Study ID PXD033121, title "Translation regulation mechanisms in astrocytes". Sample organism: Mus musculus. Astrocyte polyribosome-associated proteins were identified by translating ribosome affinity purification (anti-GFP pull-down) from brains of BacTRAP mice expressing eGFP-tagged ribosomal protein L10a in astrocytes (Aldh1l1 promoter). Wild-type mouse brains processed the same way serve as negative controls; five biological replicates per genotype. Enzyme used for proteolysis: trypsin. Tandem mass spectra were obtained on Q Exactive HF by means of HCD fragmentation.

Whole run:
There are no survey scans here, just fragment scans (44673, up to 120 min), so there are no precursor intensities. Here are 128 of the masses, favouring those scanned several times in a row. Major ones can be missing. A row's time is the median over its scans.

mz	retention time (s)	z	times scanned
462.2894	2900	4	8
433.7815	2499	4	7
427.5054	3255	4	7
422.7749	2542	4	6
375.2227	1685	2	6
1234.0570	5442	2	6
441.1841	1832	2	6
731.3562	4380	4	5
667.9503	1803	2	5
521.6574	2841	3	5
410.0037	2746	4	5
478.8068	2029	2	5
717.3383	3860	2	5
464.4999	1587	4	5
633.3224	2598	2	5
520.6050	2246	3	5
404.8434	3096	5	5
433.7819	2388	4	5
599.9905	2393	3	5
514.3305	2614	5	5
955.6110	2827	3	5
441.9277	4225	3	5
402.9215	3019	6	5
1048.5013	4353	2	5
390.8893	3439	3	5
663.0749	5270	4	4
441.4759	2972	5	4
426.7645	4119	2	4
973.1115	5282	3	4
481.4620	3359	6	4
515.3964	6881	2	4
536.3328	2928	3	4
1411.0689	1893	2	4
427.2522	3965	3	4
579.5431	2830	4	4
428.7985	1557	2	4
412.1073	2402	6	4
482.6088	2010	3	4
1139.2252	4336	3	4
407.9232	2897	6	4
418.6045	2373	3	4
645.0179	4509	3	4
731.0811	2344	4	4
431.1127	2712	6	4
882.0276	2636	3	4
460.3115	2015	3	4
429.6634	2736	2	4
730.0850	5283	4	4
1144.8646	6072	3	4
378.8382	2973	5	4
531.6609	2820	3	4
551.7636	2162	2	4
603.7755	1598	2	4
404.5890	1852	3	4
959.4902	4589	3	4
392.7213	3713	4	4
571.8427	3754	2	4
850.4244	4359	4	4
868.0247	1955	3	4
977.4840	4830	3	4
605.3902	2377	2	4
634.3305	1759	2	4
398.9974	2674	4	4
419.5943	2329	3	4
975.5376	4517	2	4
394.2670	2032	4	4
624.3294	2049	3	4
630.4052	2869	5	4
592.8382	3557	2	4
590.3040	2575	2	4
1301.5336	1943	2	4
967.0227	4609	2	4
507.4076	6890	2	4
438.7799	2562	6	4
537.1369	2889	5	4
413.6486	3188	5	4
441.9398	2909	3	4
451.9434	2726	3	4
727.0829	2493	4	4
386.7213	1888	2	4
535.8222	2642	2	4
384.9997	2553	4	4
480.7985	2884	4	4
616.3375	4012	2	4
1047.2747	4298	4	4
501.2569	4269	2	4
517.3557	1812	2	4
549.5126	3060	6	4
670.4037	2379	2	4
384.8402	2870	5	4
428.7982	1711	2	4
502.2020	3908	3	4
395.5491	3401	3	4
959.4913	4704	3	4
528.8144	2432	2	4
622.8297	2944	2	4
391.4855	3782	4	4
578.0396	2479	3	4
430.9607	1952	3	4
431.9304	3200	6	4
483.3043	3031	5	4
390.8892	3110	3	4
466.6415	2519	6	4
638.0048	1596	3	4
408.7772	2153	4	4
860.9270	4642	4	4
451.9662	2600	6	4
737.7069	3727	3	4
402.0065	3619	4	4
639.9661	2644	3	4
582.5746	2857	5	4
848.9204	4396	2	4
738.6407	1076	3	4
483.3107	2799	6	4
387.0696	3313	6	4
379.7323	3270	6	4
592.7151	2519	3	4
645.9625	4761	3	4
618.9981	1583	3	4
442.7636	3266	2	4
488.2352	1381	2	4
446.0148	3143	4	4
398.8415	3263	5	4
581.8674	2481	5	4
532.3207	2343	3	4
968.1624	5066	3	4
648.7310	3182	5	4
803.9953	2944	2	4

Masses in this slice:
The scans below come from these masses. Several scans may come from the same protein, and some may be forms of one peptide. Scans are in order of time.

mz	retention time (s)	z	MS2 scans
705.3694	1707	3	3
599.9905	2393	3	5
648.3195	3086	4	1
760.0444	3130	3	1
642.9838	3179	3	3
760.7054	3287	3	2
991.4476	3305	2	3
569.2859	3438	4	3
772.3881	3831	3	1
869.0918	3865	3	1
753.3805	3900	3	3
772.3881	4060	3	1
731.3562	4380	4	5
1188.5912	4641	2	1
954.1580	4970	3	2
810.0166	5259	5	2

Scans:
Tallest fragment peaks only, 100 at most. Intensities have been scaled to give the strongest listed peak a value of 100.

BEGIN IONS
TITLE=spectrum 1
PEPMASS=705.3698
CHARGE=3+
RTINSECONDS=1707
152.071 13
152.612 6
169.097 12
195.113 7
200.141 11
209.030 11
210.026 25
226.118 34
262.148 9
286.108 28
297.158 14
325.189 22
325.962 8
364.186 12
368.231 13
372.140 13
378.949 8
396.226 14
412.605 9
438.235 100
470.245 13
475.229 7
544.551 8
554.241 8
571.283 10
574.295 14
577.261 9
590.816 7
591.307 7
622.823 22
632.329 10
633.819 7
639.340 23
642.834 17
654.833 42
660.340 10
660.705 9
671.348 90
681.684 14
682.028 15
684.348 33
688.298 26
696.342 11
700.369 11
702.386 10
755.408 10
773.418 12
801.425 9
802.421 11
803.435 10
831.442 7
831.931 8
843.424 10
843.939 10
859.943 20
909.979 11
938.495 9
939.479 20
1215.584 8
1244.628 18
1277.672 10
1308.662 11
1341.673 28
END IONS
Candidate sequences:
  APQVYTIPPPKEQM(ox)AKD(cam)K (confidence 0.15)
  APQVYTIPPPKE(cam)QM(ox)AKDK (confidence 0.10)
  APQVYTIPPPKEQM(ox)AK(cam)DK (confidence 0.05)
  APQVYTIPPPK(cam)EQM(ox)AKDK (confidence 0.05)
The peaks do not settle the modification site.
Protein: Ig gamma-1 chain C region secreted form (Ighg1, P01868), if the peptide is right
Fragment ions (top candidate): y9(2+) (574.295), y10 (1244.628), y10(2+) (622.823), y11 (1341.673), y11(2+) (671.348), y14(2+) (859.943), b2 (169.097), b3 (297.158), b4 (396.226), b6 (660.340), b7 (773.418), b7-H2O (755.408), a4 (368.231), int. PQV (325.189), int. VYT (364.186), int. PQVYTI (702.386)

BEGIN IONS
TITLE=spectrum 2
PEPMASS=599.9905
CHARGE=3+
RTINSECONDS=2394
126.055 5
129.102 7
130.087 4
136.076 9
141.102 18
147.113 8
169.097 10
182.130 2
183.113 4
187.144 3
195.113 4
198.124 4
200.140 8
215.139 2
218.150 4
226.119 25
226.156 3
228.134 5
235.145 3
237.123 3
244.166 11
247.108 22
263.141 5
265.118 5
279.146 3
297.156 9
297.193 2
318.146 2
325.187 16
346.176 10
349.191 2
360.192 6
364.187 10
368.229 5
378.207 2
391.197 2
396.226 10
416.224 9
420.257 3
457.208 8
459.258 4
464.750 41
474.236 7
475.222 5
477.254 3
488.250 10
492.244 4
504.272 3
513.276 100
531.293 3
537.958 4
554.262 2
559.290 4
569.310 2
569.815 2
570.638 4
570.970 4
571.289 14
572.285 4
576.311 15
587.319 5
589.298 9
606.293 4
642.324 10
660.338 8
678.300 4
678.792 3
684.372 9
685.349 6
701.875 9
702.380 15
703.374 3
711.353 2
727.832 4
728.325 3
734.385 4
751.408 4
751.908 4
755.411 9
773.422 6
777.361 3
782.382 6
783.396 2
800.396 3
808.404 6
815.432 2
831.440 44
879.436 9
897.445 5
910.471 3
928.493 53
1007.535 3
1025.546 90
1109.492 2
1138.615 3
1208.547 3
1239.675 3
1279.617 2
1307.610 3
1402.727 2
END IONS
Candidate sequences:
  APQVYTIPPPKEQMAK (confidence 0.99)
Protein: Ig gamma-1 chain C region secreted form (Ighg1, P01868)
Fragment ions: y1 (147.113), y2 (218.150), y3 (349.191), y4 (477.254), y5 (606.293), y6 (734.385), y7 (831.440), y7(2+) (416.224), y8 (928.493), y8(2+) (464.750), y9 (1025.546), y9(2+) (513.276), y10(2+) (569.815), y11 (1239.675), y12(2+) (701.875), y13(2+) (751.408), y14(2+) (815.432), y15(3+) (576.311), b2 (169.097), b3 (297.156), b4 (396.226), b5 (559.290), b6 (660.338), b7 (773.422), y1-H2O (129.102), y1-NH3 (130.087), y2-H2O (200.140), y9-H2O (1007.535), y9-H2O(2+) (504.272), b3-H2O (279.146), b6-H2O (642.324), b7-H2O (755.411), a2 (141.102), a4 (368.229), a5 (531.293), int. TI-CO (187.144), int. PP (195.113), int. PQ-CO (198.124), int. TI (215.139), int. PQ (226.119), int. PK (226.156), int. QV (228.134), int. VY-CO (235.145), int. YT-CO (237.123), int. YT-H2O (247.108), int. VY (263.141), int. YT (265.118), int. PQV (325.187), int. VYT-H2O (346.176), int. VYT (364.187), int. QVY (391.197), int. PQVY (488.250), int. QVYT (492.244), int. PQVYT (589.298), int. PQVYTI (702.380), int. PPKEQM (711.353), Imm-Y (136.076), y13(2+) isotope (751.908)

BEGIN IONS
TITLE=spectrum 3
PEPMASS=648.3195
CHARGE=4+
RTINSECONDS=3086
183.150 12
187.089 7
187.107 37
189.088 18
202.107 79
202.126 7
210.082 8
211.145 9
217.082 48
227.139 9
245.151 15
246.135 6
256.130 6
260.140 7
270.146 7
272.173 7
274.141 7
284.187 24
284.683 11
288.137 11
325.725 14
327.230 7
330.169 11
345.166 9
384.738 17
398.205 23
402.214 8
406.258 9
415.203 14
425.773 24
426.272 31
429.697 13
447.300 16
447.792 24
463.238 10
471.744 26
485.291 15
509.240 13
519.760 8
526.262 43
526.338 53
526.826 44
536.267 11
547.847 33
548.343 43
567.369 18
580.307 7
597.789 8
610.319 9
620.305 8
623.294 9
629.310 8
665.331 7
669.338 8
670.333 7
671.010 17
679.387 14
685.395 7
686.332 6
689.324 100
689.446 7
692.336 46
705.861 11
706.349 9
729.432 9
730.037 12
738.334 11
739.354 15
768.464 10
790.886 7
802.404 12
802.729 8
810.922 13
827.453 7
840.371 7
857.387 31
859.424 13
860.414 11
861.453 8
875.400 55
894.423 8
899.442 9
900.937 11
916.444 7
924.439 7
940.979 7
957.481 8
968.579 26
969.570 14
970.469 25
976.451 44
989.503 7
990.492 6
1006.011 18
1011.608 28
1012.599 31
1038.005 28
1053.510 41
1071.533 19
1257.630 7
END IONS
Candidate sequences:
  SVSELPIM(ox)HQDWLNGKEFKC(cam)R (confidence 0.90)
Protein: Ig gamma-1 chain C region secreted form (Ighg1, P01868)
Fragment ions: y3 (463.238), y4 (610.319), y5 (739.354), y8(2+) (519.760), y10(2+) (669.338), y12(2+) (790.886), y13(2+) (859.424), y16(2+) (1038.005), y16(3+) (692.336), y17(3+) (730.037), b2 (187.107), b3 (274.141), b3-H2O (256.130)

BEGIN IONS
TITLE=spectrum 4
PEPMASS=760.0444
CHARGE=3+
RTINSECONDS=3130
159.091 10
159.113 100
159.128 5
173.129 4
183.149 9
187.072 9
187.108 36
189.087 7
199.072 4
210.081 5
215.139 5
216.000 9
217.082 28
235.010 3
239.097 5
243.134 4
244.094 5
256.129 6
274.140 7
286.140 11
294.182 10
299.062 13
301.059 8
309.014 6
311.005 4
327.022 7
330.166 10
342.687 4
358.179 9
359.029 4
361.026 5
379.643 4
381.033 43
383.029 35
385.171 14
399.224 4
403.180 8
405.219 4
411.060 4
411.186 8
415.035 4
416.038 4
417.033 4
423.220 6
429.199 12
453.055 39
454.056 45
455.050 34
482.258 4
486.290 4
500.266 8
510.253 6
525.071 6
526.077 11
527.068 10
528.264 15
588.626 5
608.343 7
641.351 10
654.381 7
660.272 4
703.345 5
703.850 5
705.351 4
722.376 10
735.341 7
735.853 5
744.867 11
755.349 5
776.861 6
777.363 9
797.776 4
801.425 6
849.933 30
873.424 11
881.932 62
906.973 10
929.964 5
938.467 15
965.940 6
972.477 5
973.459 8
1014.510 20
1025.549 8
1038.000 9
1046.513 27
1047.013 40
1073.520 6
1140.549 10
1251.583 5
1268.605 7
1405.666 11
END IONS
Relative to scan 3, this peptide measures about 312.14 Da lighter. Shared peaks include scan 3's b2 and b3. Shifted by that mass, divided by the ion's charge: scan 3's y13(2+) to 703.345 (y11(2+) here), y16(2+) to 881.932 (y14(2+) here).
Candidate sequences:
  SVSELPIM(ox)HQDW(kyn)LNGKEFK (confidence 0.85)
Protein: Ig gamma-1 chain C region secreted form (Ighg1, P01868)
Fragment ions: y2 (294.182), y3 (423.220), y5 (608.343), y6 (722.376), y8 (1025.549), y9 (1140.549), y10 (1268.605), y11 (1405.666), y11(2+) (703.345), y12(2+) (776.861), y14(2+) (881.932), y15(2+) (938.467), y17(2+) (1046.513), b2 (187.108), b3 (274.140), b4 (403.180), b8 (873.424), y3-H2O (405.219), y6-NH3 (705.351), y10-NH3 (1251.583), y12-CH4SO(2+) (744.867), y14-CH4SO(2+) (849.933), y15-NH3(2+) (929.964), y17-CH4SO(2+) (1014.510), y17-NH3(2+) (1038.000), b3-H2O (256.129), b4-H2O (385.171), a2 (159.113), int. SEL (330.166), int. PIM(ox) (358.179), Imm-W (159.091), y11(2+) isotope (703.850), y12(2+) isotope (777.363), y17(2+) isotope (1047.013)

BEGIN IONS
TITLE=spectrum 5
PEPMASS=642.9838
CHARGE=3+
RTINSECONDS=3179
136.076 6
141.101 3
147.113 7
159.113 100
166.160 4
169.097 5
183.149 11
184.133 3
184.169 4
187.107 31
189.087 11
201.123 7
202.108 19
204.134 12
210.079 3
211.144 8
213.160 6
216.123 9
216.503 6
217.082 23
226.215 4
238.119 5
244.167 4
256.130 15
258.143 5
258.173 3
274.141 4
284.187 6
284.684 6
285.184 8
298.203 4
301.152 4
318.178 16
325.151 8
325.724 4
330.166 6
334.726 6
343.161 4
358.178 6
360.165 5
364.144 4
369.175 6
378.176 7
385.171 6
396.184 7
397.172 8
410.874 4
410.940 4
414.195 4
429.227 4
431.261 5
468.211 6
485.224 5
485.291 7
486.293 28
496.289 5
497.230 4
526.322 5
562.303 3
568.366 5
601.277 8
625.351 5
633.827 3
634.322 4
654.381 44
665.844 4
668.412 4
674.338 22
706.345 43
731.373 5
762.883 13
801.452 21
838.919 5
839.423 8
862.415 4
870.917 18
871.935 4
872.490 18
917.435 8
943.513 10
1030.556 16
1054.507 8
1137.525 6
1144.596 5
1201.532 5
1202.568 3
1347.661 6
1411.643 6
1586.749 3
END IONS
Relative to scan 3, this peptide measures about 663.32 Da lighter. Shared peaks include scan 3's b2 and b3. Shifted by that mass, divided by the ion's charge: that scan's y16(2+) to 706.345 (y11(2+) here).
Candidate sequences:
  SVSELPIM(ox)HQD(cam)WLNGK (confidence 0.65)
  SVSELPIM(ox)H(cam)QDWLNGK (confidence 0.05)
The peaks do not settle the modification site.
Protein: Ig gamma-1 chain C region secreted form (Ighg1, P01868), if the peptide is right
Fragment ions (top candidate): y1 (147.113), y2 (204.134), y3 (318.178), y4 (431.261), y7 (917.435), y8 (1054.507), y9 (1201.532), y9(2+) (601.277), y11(2+) (706.345), y12(2+) (762.883), y14(2+) (870.917), b2 (187.107), b3 (274.141), b14(2+) (862.415), y3-NH3 (301.152), y14-CH4SO(2+) (838.919), b2-H2O (169.097), b3-H2O (256.130), b4-H2O (385.171), a2 (159.113), int. SEL (330.166), int. PIM(ox) (358.178), y14-CH4SO(2+) isotope (839.423)

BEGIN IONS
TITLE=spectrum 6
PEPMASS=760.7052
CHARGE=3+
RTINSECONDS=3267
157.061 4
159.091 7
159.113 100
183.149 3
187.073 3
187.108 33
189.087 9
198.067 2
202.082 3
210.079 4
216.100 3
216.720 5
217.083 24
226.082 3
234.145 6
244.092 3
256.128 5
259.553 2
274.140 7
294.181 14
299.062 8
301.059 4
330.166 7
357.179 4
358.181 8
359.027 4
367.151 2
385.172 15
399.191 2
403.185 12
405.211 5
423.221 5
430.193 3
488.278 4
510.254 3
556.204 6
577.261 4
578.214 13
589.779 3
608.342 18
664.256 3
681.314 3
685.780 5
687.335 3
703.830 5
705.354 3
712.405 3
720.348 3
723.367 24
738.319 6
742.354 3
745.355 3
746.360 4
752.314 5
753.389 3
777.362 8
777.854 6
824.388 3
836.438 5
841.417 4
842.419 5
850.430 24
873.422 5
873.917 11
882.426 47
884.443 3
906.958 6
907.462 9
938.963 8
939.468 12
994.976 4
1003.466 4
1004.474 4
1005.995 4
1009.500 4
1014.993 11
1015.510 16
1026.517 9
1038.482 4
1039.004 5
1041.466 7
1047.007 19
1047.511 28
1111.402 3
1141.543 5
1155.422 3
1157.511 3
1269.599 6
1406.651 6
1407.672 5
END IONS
Candidate sequences:
  SVSELPIMHQDWLNGKEFK, carrying a sodium ion in place of a proton (+21.982 Da) at an undetermined site (confidence 0.40)
Protein: Ig gamma-1 chain C region secreted form (Ighg1, P01868), if the peptide is right
Fragment ions: y2 (294.181), y3 (423.221), y5 (608.342), y12(2+) (777.854), y15(2+) (939.468), y17(2+) (1047.511), b2 (187.108), b3 (274.140), b4 (403.185), y3-H2O (405.211), y6-NH3 (705.354), y9-NH3 (1141.543), y10-NH3 (1269.599), y11-NH3 (1406.651), y11-NH3(2+) (703.830), y14-H2O(2+) (873.917), y16-H2O(2+) (994.976), y17-NH3(2+) (1039.004), b3-H2O (256.128), b4-H2O (385.172), a2 (159.113), int. SE-CO (189.087), int. SE (217.083), int. SEL (330.166), int. IMHQ (510.254), Imm-W (159.091)

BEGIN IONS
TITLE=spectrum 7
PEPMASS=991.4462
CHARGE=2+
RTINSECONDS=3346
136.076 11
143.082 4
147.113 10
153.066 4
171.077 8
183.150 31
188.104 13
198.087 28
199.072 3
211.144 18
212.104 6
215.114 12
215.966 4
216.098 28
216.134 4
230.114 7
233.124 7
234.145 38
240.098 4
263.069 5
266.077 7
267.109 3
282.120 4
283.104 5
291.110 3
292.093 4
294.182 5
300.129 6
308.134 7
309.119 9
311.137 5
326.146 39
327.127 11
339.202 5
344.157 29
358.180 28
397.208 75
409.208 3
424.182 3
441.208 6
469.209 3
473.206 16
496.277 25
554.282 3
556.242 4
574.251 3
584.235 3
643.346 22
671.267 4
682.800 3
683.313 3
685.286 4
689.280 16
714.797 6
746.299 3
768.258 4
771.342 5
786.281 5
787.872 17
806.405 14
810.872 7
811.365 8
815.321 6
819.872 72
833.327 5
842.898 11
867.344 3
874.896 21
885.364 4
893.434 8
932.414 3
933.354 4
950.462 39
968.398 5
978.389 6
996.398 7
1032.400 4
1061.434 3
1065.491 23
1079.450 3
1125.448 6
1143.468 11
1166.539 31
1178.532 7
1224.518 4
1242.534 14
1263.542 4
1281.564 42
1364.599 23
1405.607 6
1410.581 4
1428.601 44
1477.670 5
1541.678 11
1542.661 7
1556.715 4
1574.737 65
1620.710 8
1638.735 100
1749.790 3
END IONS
Candidate sequences:
  NTQPIM(ox)DTDGSYFVYSK (confidence 0.99)
Protein: Ig gamma-1 chain C region secreted form (Ighg1, P01868) (or a close relative)
Fragment ions: y1 (147.113), y2 (234.145), y3 (397.208), y4 (496.277), y5 (643.346), y6 (806.405), y7 (893.434), y8 (950.462), y9 (1065.491), y10 (1166.539), y11 (1281.564), y12 (1428.601), y12(2+) (714.797), y13 (1541.678), y13(2+) (771.342), y14 (1638.735), y14(2+) (819.872), b2 (216.098), b3 (344.157), b4 (441.208), y2-H2O (216.134), y11-H2O (1263.542), y12-CH4SO (1364.599), y12-H2O (1410.581), y12-CH4SO(2+) (682.800), y14-CH4SO (1574.737), y14-CH4SO(2+) (787.872), y14-H2O(2+) (810.872), y14-NH3(2+) (811.365), y15-H2O(2+) (874.896), b2-H2O (198.087), b2-NH3 (199.072), b3-H2O (326.146), b3-NH3 (327.127), b4-NH3 (424.182), b6-H2O (683.313), a2 (188.104), int. PI-CO (183.150), int. PI (211.144), int. TQ-H2O (212.104), int. TQ (230.114), int. M(ox)D (263.069), int. YF (311.137), int. QPI (339.202), int. PIM(ox) (358.180), int. PIM(ox)D (473.206), int. PIM(ox)DT (574.251), int. PIM(ox)DTD (689.280), Imm-Y (136.076)

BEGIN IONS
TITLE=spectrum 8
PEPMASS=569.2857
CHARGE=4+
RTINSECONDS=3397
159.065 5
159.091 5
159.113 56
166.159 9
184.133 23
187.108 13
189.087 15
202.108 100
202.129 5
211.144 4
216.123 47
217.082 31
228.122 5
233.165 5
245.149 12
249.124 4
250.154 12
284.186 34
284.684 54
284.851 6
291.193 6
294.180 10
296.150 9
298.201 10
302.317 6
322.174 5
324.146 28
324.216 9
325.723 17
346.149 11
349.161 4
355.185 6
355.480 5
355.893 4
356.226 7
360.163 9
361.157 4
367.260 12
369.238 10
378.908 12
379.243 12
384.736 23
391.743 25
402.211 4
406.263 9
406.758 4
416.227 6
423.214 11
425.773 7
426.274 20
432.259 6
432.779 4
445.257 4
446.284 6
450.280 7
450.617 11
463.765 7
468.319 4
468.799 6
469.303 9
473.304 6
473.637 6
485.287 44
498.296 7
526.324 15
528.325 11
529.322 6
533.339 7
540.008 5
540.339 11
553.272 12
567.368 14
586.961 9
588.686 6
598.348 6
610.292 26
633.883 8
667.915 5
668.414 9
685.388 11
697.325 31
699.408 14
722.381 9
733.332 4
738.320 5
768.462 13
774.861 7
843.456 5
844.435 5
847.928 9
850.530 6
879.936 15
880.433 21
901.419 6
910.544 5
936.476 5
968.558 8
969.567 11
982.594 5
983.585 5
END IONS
Candidate sequences: not identified

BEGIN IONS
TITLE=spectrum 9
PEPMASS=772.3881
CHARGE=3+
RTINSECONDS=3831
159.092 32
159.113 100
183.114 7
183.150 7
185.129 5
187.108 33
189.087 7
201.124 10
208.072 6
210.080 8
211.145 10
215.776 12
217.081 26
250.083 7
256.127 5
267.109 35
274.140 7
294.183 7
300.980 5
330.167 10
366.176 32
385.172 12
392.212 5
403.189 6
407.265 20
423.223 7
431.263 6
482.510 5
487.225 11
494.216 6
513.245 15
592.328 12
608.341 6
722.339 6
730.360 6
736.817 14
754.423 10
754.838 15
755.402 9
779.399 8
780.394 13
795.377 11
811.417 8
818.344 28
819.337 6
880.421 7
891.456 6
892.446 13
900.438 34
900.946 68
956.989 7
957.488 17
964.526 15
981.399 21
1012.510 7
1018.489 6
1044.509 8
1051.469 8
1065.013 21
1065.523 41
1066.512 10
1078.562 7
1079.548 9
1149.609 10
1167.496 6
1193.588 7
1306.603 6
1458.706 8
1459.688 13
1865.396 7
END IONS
Compared with scan 4, the neutral mass is about 37.03 Da heavier. The peaks in common include scan 4's b2, b3, b4, y2 and y3. Shifted by that mass, divided by the ion's charge: scan 4's y12(2+) to 795.377, y14(2+) to 900.438, y15(2+) to 956.989, y17(2+) to 1065.013.
Candidate sequences:
  SVSELPIMHQDWLNGK(cam)EFK (confidence 0.65)
Protein: Ig gamma-1 chain C region secreted form (Ighg1, P01868), if the peptide is right
Fragment ions: y2 (294.183), y3 (423.223), y4 (608.341), y6 (779.399), y8 (1078.562), y9 (1193.588), y11 (1458.706), y12(2+) (795.377), y14(2+) (900.438), y15(2+) (956.989), y17(2+) (1065.013), b2 (187.108), b3 (274.140), b4 (403.189), y14-H2O(2+) (891.456), y16-H2O(2+) (1012.510), b3-H2O (256.127), b4-H2O (385.172), a2 (159.113), int. SEL (330.167), Imm-W (159.092), y14(2+) isotope (900.946), y17(2+) isotope (1065.523)

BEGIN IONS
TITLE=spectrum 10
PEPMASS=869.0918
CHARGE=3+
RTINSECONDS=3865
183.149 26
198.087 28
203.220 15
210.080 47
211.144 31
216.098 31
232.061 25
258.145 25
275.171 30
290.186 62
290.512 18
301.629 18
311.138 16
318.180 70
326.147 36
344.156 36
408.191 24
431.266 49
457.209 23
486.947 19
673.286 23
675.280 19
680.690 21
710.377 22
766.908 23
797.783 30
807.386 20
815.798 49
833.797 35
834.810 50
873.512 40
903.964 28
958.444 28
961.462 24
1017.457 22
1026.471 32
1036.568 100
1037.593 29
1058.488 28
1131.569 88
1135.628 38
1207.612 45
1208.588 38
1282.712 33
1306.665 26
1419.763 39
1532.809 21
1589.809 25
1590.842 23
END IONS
Candidate sequences:
  NTQPIMDTDGSYFVYSK(cam)LNVQK (confidence 0.35)
Protein: Ig gamma-1 chain C region secreted form (Ighg1, P01868) (or a close relative), if the peptide is right
Fragment ions: y2 (275.171), y7 (873.512), y8 (1036.568), y10 (1282.712), y12 (1532.809), y12(2+) (766.908), y13 (1589.809), y19(2+) (1131.569), b2 (216.098), b3 (344.156), y2-NH3 (258.145), b2-H2O (198.087), b3-H2O (326.147), int. PIMD (457.209), int. PIMDTD (673.286)

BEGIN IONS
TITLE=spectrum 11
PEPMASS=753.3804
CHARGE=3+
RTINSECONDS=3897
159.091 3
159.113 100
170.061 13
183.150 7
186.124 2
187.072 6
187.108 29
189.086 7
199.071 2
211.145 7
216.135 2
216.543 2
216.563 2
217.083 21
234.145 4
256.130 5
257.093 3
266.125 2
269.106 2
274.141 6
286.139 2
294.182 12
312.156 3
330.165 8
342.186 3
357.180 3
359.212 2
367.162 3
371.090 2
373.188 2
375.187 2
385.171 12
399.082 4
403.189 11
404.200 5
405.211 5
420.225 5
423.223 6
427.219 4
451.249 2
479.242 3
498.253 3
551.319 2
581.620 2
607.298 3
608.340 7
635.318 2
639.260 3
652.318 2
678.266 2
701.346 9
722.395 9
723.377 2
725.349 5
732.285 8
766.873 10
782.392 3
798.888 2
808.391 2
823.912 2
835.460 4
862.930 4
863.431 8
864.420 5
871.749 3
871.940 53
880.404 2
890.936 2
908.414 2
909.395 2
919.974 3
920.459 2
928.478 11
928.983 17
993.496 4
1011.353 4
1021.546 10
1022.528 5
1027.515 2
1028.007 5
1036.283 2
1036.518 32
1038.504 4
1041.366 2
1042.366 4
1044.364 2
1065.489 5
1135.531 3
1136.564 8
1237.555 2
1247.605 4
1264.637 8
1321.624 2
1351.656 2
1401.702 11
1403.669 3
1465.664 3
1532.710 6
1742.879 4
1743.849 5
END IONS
Against scan 4, the neutral mass is about 19.99 Da lighter. Shared peaks include scan 4's b2, b3, b4, y2, y3 and y5. Shifted by that mass, divided by the ion's charge: that scan's y12(2+) to 766.873, y14(2+) to 871.940, y15(2+) to 928.478, y17(2+) to 1036.518.
Candidate sequences:
  SVSELPIMHQDWLNGKEFK (confidence 0.99)
Protein: Ig gamma-1 chain C region secreted form (Ighg1, P01868)
Fragment ions: y2 (294.182), y3 (423.223), y4 (551.319), y5 (608.340), y6 (722.395), y7 (835.460), y8 (1021.546), y9 (1136.564), y10 (1264.637), y11 (1401.702), y11(2+) (701.346), y12 (1532.710), y12(2+) (766.873), y14 (1742.879), y14(2+) (871.940), y15(2+) (928.478), y17(2+) (1036.518), b2 (187.108), b3 (274.141), b4 (403.189), y3-H2O (405.211), y10-NH3 (1247.605), y14-H2O(2+) (862.930), y14-NH3(2+) (863.431), y15-NH3(2+) (919.974), y17-H2O(2+) (1027.515), y17-NH3(2+) (1028.007), b3-H2O (256.130), b4-H2O (385.171), b5-H2O (498.253), a2 (159.113), a4 (375.187), int. LP-CO (183.150), int. GK (186.124), int. SE-CO (189.086), int. SE-H2O (199.071), int. LP (211.145), int. SE (217.083), int. HQ (266.125), int. MH (269.106), int. SEL-H2O (312.156), int. SEL (330.165), int. PIM (342.186), int. SELP (427.219), int. PIMH (479.242), Imm-W (159.091), y15(2+) isotope (928.983)

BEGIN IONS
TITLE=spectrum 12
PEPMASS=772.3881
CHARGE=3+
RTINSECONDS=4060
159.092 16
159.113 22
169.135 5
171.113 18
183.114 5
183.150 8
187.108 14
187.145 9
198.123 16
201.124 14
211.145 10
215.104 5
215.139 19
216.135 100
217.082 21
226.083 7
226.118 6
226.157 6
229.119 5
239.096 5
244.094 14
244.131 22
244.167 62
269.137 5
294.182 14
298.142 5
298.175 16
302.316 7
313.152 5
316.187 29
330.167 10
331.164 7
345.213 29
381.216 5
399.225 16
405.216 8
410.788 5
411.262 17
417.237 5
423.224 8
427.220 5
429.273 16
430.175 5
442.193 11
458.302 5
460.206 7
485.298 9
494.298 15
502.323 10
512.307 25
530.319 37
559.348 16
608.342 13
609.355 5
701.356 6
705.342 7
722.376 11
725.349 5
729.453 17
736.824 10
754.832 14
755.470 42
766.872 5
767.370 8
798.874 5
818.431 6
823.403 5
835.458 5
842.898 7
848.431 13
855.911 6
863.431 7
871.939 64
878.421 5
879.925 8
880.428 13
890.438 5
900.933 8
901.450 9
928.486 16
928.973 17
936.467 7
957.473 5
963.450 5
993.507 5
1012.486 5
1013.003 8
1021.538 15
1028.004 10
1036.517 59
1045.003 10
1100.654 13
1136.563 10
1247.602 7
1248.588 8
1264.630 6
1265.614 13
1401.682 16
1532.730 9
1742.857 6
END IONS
Against scan 11, the neutral mass is about 57.02 Da heavier. Shared peaks include scan 11's y11, y11(2+), y12, y12(2+), y14, y14(2+), y15(2+) and y17(2+). Shifted by that mass: scan 11's b2 to 244.131, b3 to 331.164, b4 to 460.206.
Candidate sequences:
  (cam)-SVSELPIMHQDWLNGKEFK (confidence 0.60)
Protein: Ig gamma-1 chain C region secreted form (Ighg1, P01868), if the peptide is right
Fragment ions: y2 (294.182), y3 (423.224), y5 (608.342), y6 (722.376), y7 (835.458), y8 (1021.538), y9 (1136.563), y10 (1264.630), y11 (1401.682), y11(2+) (701.356), y12 (1532.730), y12(2+) (766.872), y13(2+) (823.403), y14 (1742.857), y14(2+) (871.939), y15(2+) (928.486), y17(2+) (1036.517), b2 (244.131), b3 (331.164), b4 (460.206), y3-H2O (405.216), y7-NH3 (818.431), y10-NH3 (1247.602), y14-NH3(2+) (863.431), y17-NH3(2+) (1028.004), b2-H2O (226.118), b3-H2O (313.152), b4-H2O (442.193), a2 (216.135), int. SEL (330.167), int. SELP (427.220), int. QDW (430.175), Imm-W (159.092), y12(2+) isotope (767.370)

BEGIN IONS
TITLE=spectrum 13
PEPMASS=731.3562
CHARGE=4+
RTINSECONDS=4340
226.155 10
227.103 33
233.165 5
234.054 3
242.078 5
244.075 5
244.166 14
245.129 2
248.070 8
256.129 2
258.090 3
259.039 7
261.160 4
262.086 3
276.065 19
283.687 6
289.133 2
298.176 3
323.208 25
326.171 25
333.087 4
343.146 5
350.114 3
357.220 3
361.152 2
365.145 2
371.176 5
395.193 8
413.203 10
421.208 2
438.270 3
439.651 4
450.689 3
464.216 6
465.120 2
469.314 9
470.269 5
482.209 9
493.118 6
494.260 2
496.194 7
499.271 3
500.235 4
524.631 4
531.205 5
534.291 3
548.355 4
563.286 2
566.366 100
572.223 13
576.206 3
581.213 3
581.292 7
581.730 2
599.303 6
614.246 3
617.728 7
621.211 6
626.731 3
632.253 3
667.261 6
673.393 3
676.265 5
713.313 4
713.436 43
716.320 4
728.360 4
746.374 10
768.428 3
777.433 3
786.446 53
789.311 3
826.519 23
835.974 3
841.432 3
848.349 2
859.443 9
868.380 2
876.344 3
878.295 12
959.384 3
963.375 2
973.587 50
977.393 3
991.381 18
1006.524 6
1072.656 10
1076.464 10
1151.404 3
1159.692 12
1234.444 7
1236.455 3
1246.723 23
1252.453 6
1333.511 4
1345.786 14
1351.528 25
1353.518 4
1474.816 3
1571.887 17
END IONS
Candidate sequences:
  DC(cam)GC(cam)KPC(cam)IC(cam)TVPEVSSVFIFPPKPK (confidence 0.99)
Protein: Ig gamma-1 chain C region secreted form (Ighg1, P01868)
Fragment ions: y2 (244.166), y4 (469.314), y5 (566.366), y5(2+) (283.687), y6 (713.436), y6(2+) (357.220), y7 (826.519), y8 (973.587), y9 (1072.656), y10 (1159.692), y11 (1246.723), y12 (1345.786), y12(2+) (673.393), y13 (1474.816), y14 (1571.887), y14(2+) (786.446), y14(3+) (524.631), y15(2+) (835.974), b2 (276.065), b3 (333.087), b4 (493.118), b5 (621.211), b7 (878.295), b7(2+) (439.651), b8 (991.381), b8(2+) (496.194), b9 (1151.404), b9(2+) (576.206), b10 (1252.453), b10(2+) (626.731), b11 (1351.528), b11(2+) (676.265), b13(2+) (789.311), y2-H2O (226.155), y14-H2O(2+) (777.433), b10-H2O (1234.444), b10-H2O(2+) (617.728), b11-H2O (1333.511), b11-H2O(2+) (667.261), a2 (248.070), a4 (465.120), int. PE (227.103), int. FI-CO (233.165), int. C(cam)T-H2O (244.075), int. FP (245.129), int. PC(cam) (258.090), int. FI (261.160), int. C(cam)T (262.086), int. C(cam)K (289.133), int. TVP (298.176), int. PPK (323.208), int. VPE (326.171), int. C(cam)TV-H2O (343.146), int. C(cam)TV (361.152), int. PC(cam)I (371.176), int. PEVS (413.203), int. SSVF (421.208), int. KPC(cam)I (499.271), int. PEVSS (500.235), int. PC(cam)IC(cam) (531.205), int. PEVSSV (599.303), int. PC(cam)IC(cam)T (632.253)

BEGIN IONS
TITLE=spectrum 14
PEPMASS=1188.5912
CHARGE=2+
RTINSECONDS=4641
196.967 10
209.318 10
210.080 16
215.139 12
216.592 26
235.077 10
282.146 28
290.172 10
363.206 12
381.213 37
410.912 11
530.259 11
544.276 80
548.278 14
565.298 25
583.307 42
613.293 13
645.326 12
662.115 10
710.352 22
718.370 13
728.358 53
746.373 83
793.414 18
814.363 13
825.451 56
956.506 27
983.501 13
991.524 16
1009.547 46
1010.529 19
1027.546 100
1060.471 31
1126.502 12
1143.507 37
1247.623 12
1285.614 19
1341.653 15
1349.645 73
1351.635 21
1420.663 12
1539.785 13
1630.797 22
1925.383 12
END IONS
Candidate sequences:
  TTPPSVYPLAPGSAAQTNSM(ox)VTLG (confidence 0.35)
  TTPPSVYPLAP(ox)GSAAQTNSMVTLG (confidence 0.20)
The peaks do not settle the modification site.
Protein: Ig gamma-1 chain C region secreted form (Ighg1, P01868), if the peptide is right
Fragment ions (top candidate): y3 (290.172), y14 (1349.645), y15 (1420.663), y17 (1630.797), b6 (583.307), b7 (746.373), b9 (956.506), b10 (1027.546), b3-H2O (282.146), b6-H2O (565.298), b7-H2O (728.358), b10-H2O (1009.547), int. TL (215.139), int. PPSV (381.213), int. PPSVY (544.276)

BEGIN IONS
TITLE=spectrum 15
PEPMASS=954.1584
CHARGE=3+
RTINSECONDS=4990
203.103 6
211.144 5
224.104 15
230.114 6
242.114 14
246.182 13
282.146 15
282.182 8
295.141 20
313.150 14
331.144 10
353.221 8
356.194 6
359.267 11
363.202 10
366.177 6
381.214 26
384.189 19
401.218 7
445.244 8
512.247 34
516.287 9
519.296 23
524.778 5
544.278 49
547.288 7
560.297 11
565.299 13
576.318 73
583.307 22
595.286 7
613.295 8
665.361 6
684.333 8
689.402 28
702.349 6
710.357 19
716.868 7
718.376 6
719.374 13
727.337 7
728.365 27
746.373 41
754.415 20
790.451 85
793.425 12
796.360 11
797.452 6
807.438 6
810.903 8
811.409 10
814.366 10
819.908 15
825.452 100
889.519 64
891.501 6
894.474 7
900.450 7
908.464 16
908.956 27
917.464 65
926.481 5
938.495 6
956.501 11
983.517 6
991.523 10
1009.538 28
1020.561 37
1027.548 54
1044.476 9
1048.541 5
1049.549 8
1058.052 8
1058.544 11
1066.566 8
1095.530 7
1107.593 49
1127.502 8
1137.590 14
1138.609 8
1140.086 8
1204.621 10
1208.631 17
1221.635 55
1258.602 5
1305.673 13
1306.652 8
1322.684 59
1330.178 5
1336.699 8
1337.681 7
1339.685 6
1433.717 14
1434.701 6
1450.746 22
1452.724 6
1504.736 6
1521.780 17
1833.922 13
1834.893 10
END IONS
Candidate sequences:
  TTPPSVYPLAPGSAAQTNSMVTLGC(cam)LVK (confidence 0.99)
Protein: Ig gamma-1 chain C region secreted form (Ighg1, P01868)
Fragment ions: y2 (246.182), y3 (359.267), y4 (519.296), y5 (576.318), y6 (689.402), y7 (790.451), y8 (889.519), y9 (1020.561), y10 (1107.593), y11 (1221.635), y12 (1322.684), y13 (1450.746), y14 (1521.780), y18 (1833.922), y18(2+) (917.464), y21(2+) (1058.052), b2 (203.103), b6 (583.307), b7 (746.373), b10 (1027.548), b14 (1339.685), y13-NH3 (1433.717), y13-H2O(2+) (716.868), y18-H2O(2+) (908.464), y18-NH3(2+) (908.956), y21-NH3(2+) (1049.549), b3-H2O (282.146), b6-H2O (565.299), b7-H2O (728.365), b9-H2O (938.495), a7 (718.376), int. PL (211.144), int. PGS-H2O (224.104), int. QT (230.114), int. PGS (242.114), int. PLA (282.182), int. APGS (313.150), int. LGC(cam) (331.144), int. PPSV (381.214), int. PGSAA (384.189), int. YPLA (445.244), int. PGSAAQ (512.247), int. PPSVY (544.278)

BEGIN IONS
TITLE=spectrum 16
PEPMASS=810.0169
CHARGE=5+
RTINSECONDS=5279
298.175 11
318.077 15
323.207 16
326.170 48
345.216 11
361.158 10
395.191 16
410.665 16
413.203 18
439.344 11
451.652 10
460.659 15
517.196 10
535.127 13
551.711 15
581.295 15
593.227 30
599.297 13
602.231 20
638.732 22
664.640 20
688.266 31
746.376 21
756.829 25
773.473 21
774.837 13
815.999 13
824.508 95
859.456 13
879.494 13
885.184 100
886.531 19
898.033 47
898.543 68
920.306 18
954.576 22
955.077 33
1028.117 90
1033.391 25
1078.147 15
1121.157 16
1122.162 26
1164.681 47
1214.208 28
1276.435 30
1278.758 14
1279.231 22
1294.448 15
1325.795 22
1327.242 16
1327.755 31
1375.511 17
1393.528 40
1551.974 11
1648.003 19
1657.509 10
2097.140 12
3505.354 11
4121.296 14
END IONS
Candidate sequences:
  (ac)-DC(cam)GC(cam)KPC(cam)IC(cam)TVPEVSSVFIFPPKPKDVLTITLTPK (confidence 0.80)
Protein: Ig gamma-1 chain C region secreted form (Ighg1, P01868), if the peptide is right
Fragment ions: y3 (345.216), y7 (773.473), y12 (1325.795), y15 (1648.003), y15(2+) (824.508), y16(2+) (898.033), y17(2+) (954.576), y18(2+) (1028.117), y20(2+) (1121.157), y21(2+) (1164.681), y22(2+) (1214.208), y23(2+) (1278.758), y24(2+) (1327.242), y24(3+) (885.184), b2 (318.077), b4 (535.127), b7 (920.306), b7(2+) (460.659), b8 (1033.391), b8(2+) (517.196), b10 (1294.448), b11 (1393.528), y15-NH3(2+) (815.999), b7-H2O(2+) (451.652), b10-H2O (1276.435), b10-H2O(2+) (638.732), b11-H2O (1375.511), b11-H2O(2+) (688.266), int. TVP (298.175), int. PPK (323.207), int. VPE (326.170), int. PEVS (413.203), y17(2+) isotope (955.077), y24(2+) isotope (1327.755)

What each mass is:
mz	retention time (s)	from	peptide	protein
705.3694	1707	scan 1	APQVYTIPPPKEQM(ox)AKD(cam)K (only a guess)	Ighg1, if the peptide is right
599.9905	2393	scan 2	APQVYTIPPPKEQMAK	Ighg1
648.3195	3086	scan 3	SVSELPIM(ox)HQDWLNGKEFKC(cam)R	Ighg1
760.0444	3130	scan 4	SVSELPIM(ox)HQDW(kyn)LNGKEFK	Ighg1
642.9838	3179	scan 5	SVSELPIM(ox)HQD(cam)WLNGK (uncertain)	Ighg1, if the peptide is right
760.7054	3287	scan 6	SVSELPIMHQDWLNGKEFK and a sodium ion in place of a proton (+21.982 Da), position not fixed by the fragments (only a guess)	Ighg1, if the peptide is right
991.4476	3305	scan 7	NTQPIM(ox)DTDGSYFVYSK	Ighg1 (or a close relative)
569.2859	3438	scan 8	no label	-
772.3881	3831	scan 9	SVSELPIMHQDWLNGK(cam)EFK (uncertain)	Ighg1, if the peptide is right
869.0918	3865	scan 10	NTQPIMDTDGSYFVYSK(cam)LNVQK (only a guess)	Ighg1 (or a close relative), if the peptide is right
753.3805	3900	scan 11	SVSELPIMHQDWLNGKEFK	Ighg1
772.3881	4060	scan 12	(cam)-SVSELPIMHQDWLNGKEFK (uncertain)	Ighg1, if the peptide is right
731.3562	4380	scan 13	DC(cam)GC(cam)KPC(cam)IC(cam)TVPEVSSVFIFPPKPK	Ighg1
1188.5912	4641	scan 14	TTPPSVYPLAPGSAAQTNSM(ox)VTLG (only a guess)	Ighg1, if the peptide is right
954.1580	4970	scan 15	TTPPSVYPLAPGSAAQTNSMVTLGC(cam)LVK	Ighg1
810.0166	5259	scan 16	(ac)-DC(cam)GC(cam)KPC(cam)IC(cam)TVPEVSSVFIFPPKPKDVLTITLTPK (uncertain)	Ighg1, if the peptide is right

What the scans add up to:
- Scans 2, 3, 4, 7, 11, 13 and 15: 6 peptides of Ig gamma-1 chain C region secreted form (Ighg1, P01868). These scans cover residues 3-30, 101-125, 179-199, 222-237 and 270-286 of its 324 residues. 1 of the peptides could also come from a close relative. Scans 1, 5, 6, 9, 10, 12, 14 and 16 may belong here too.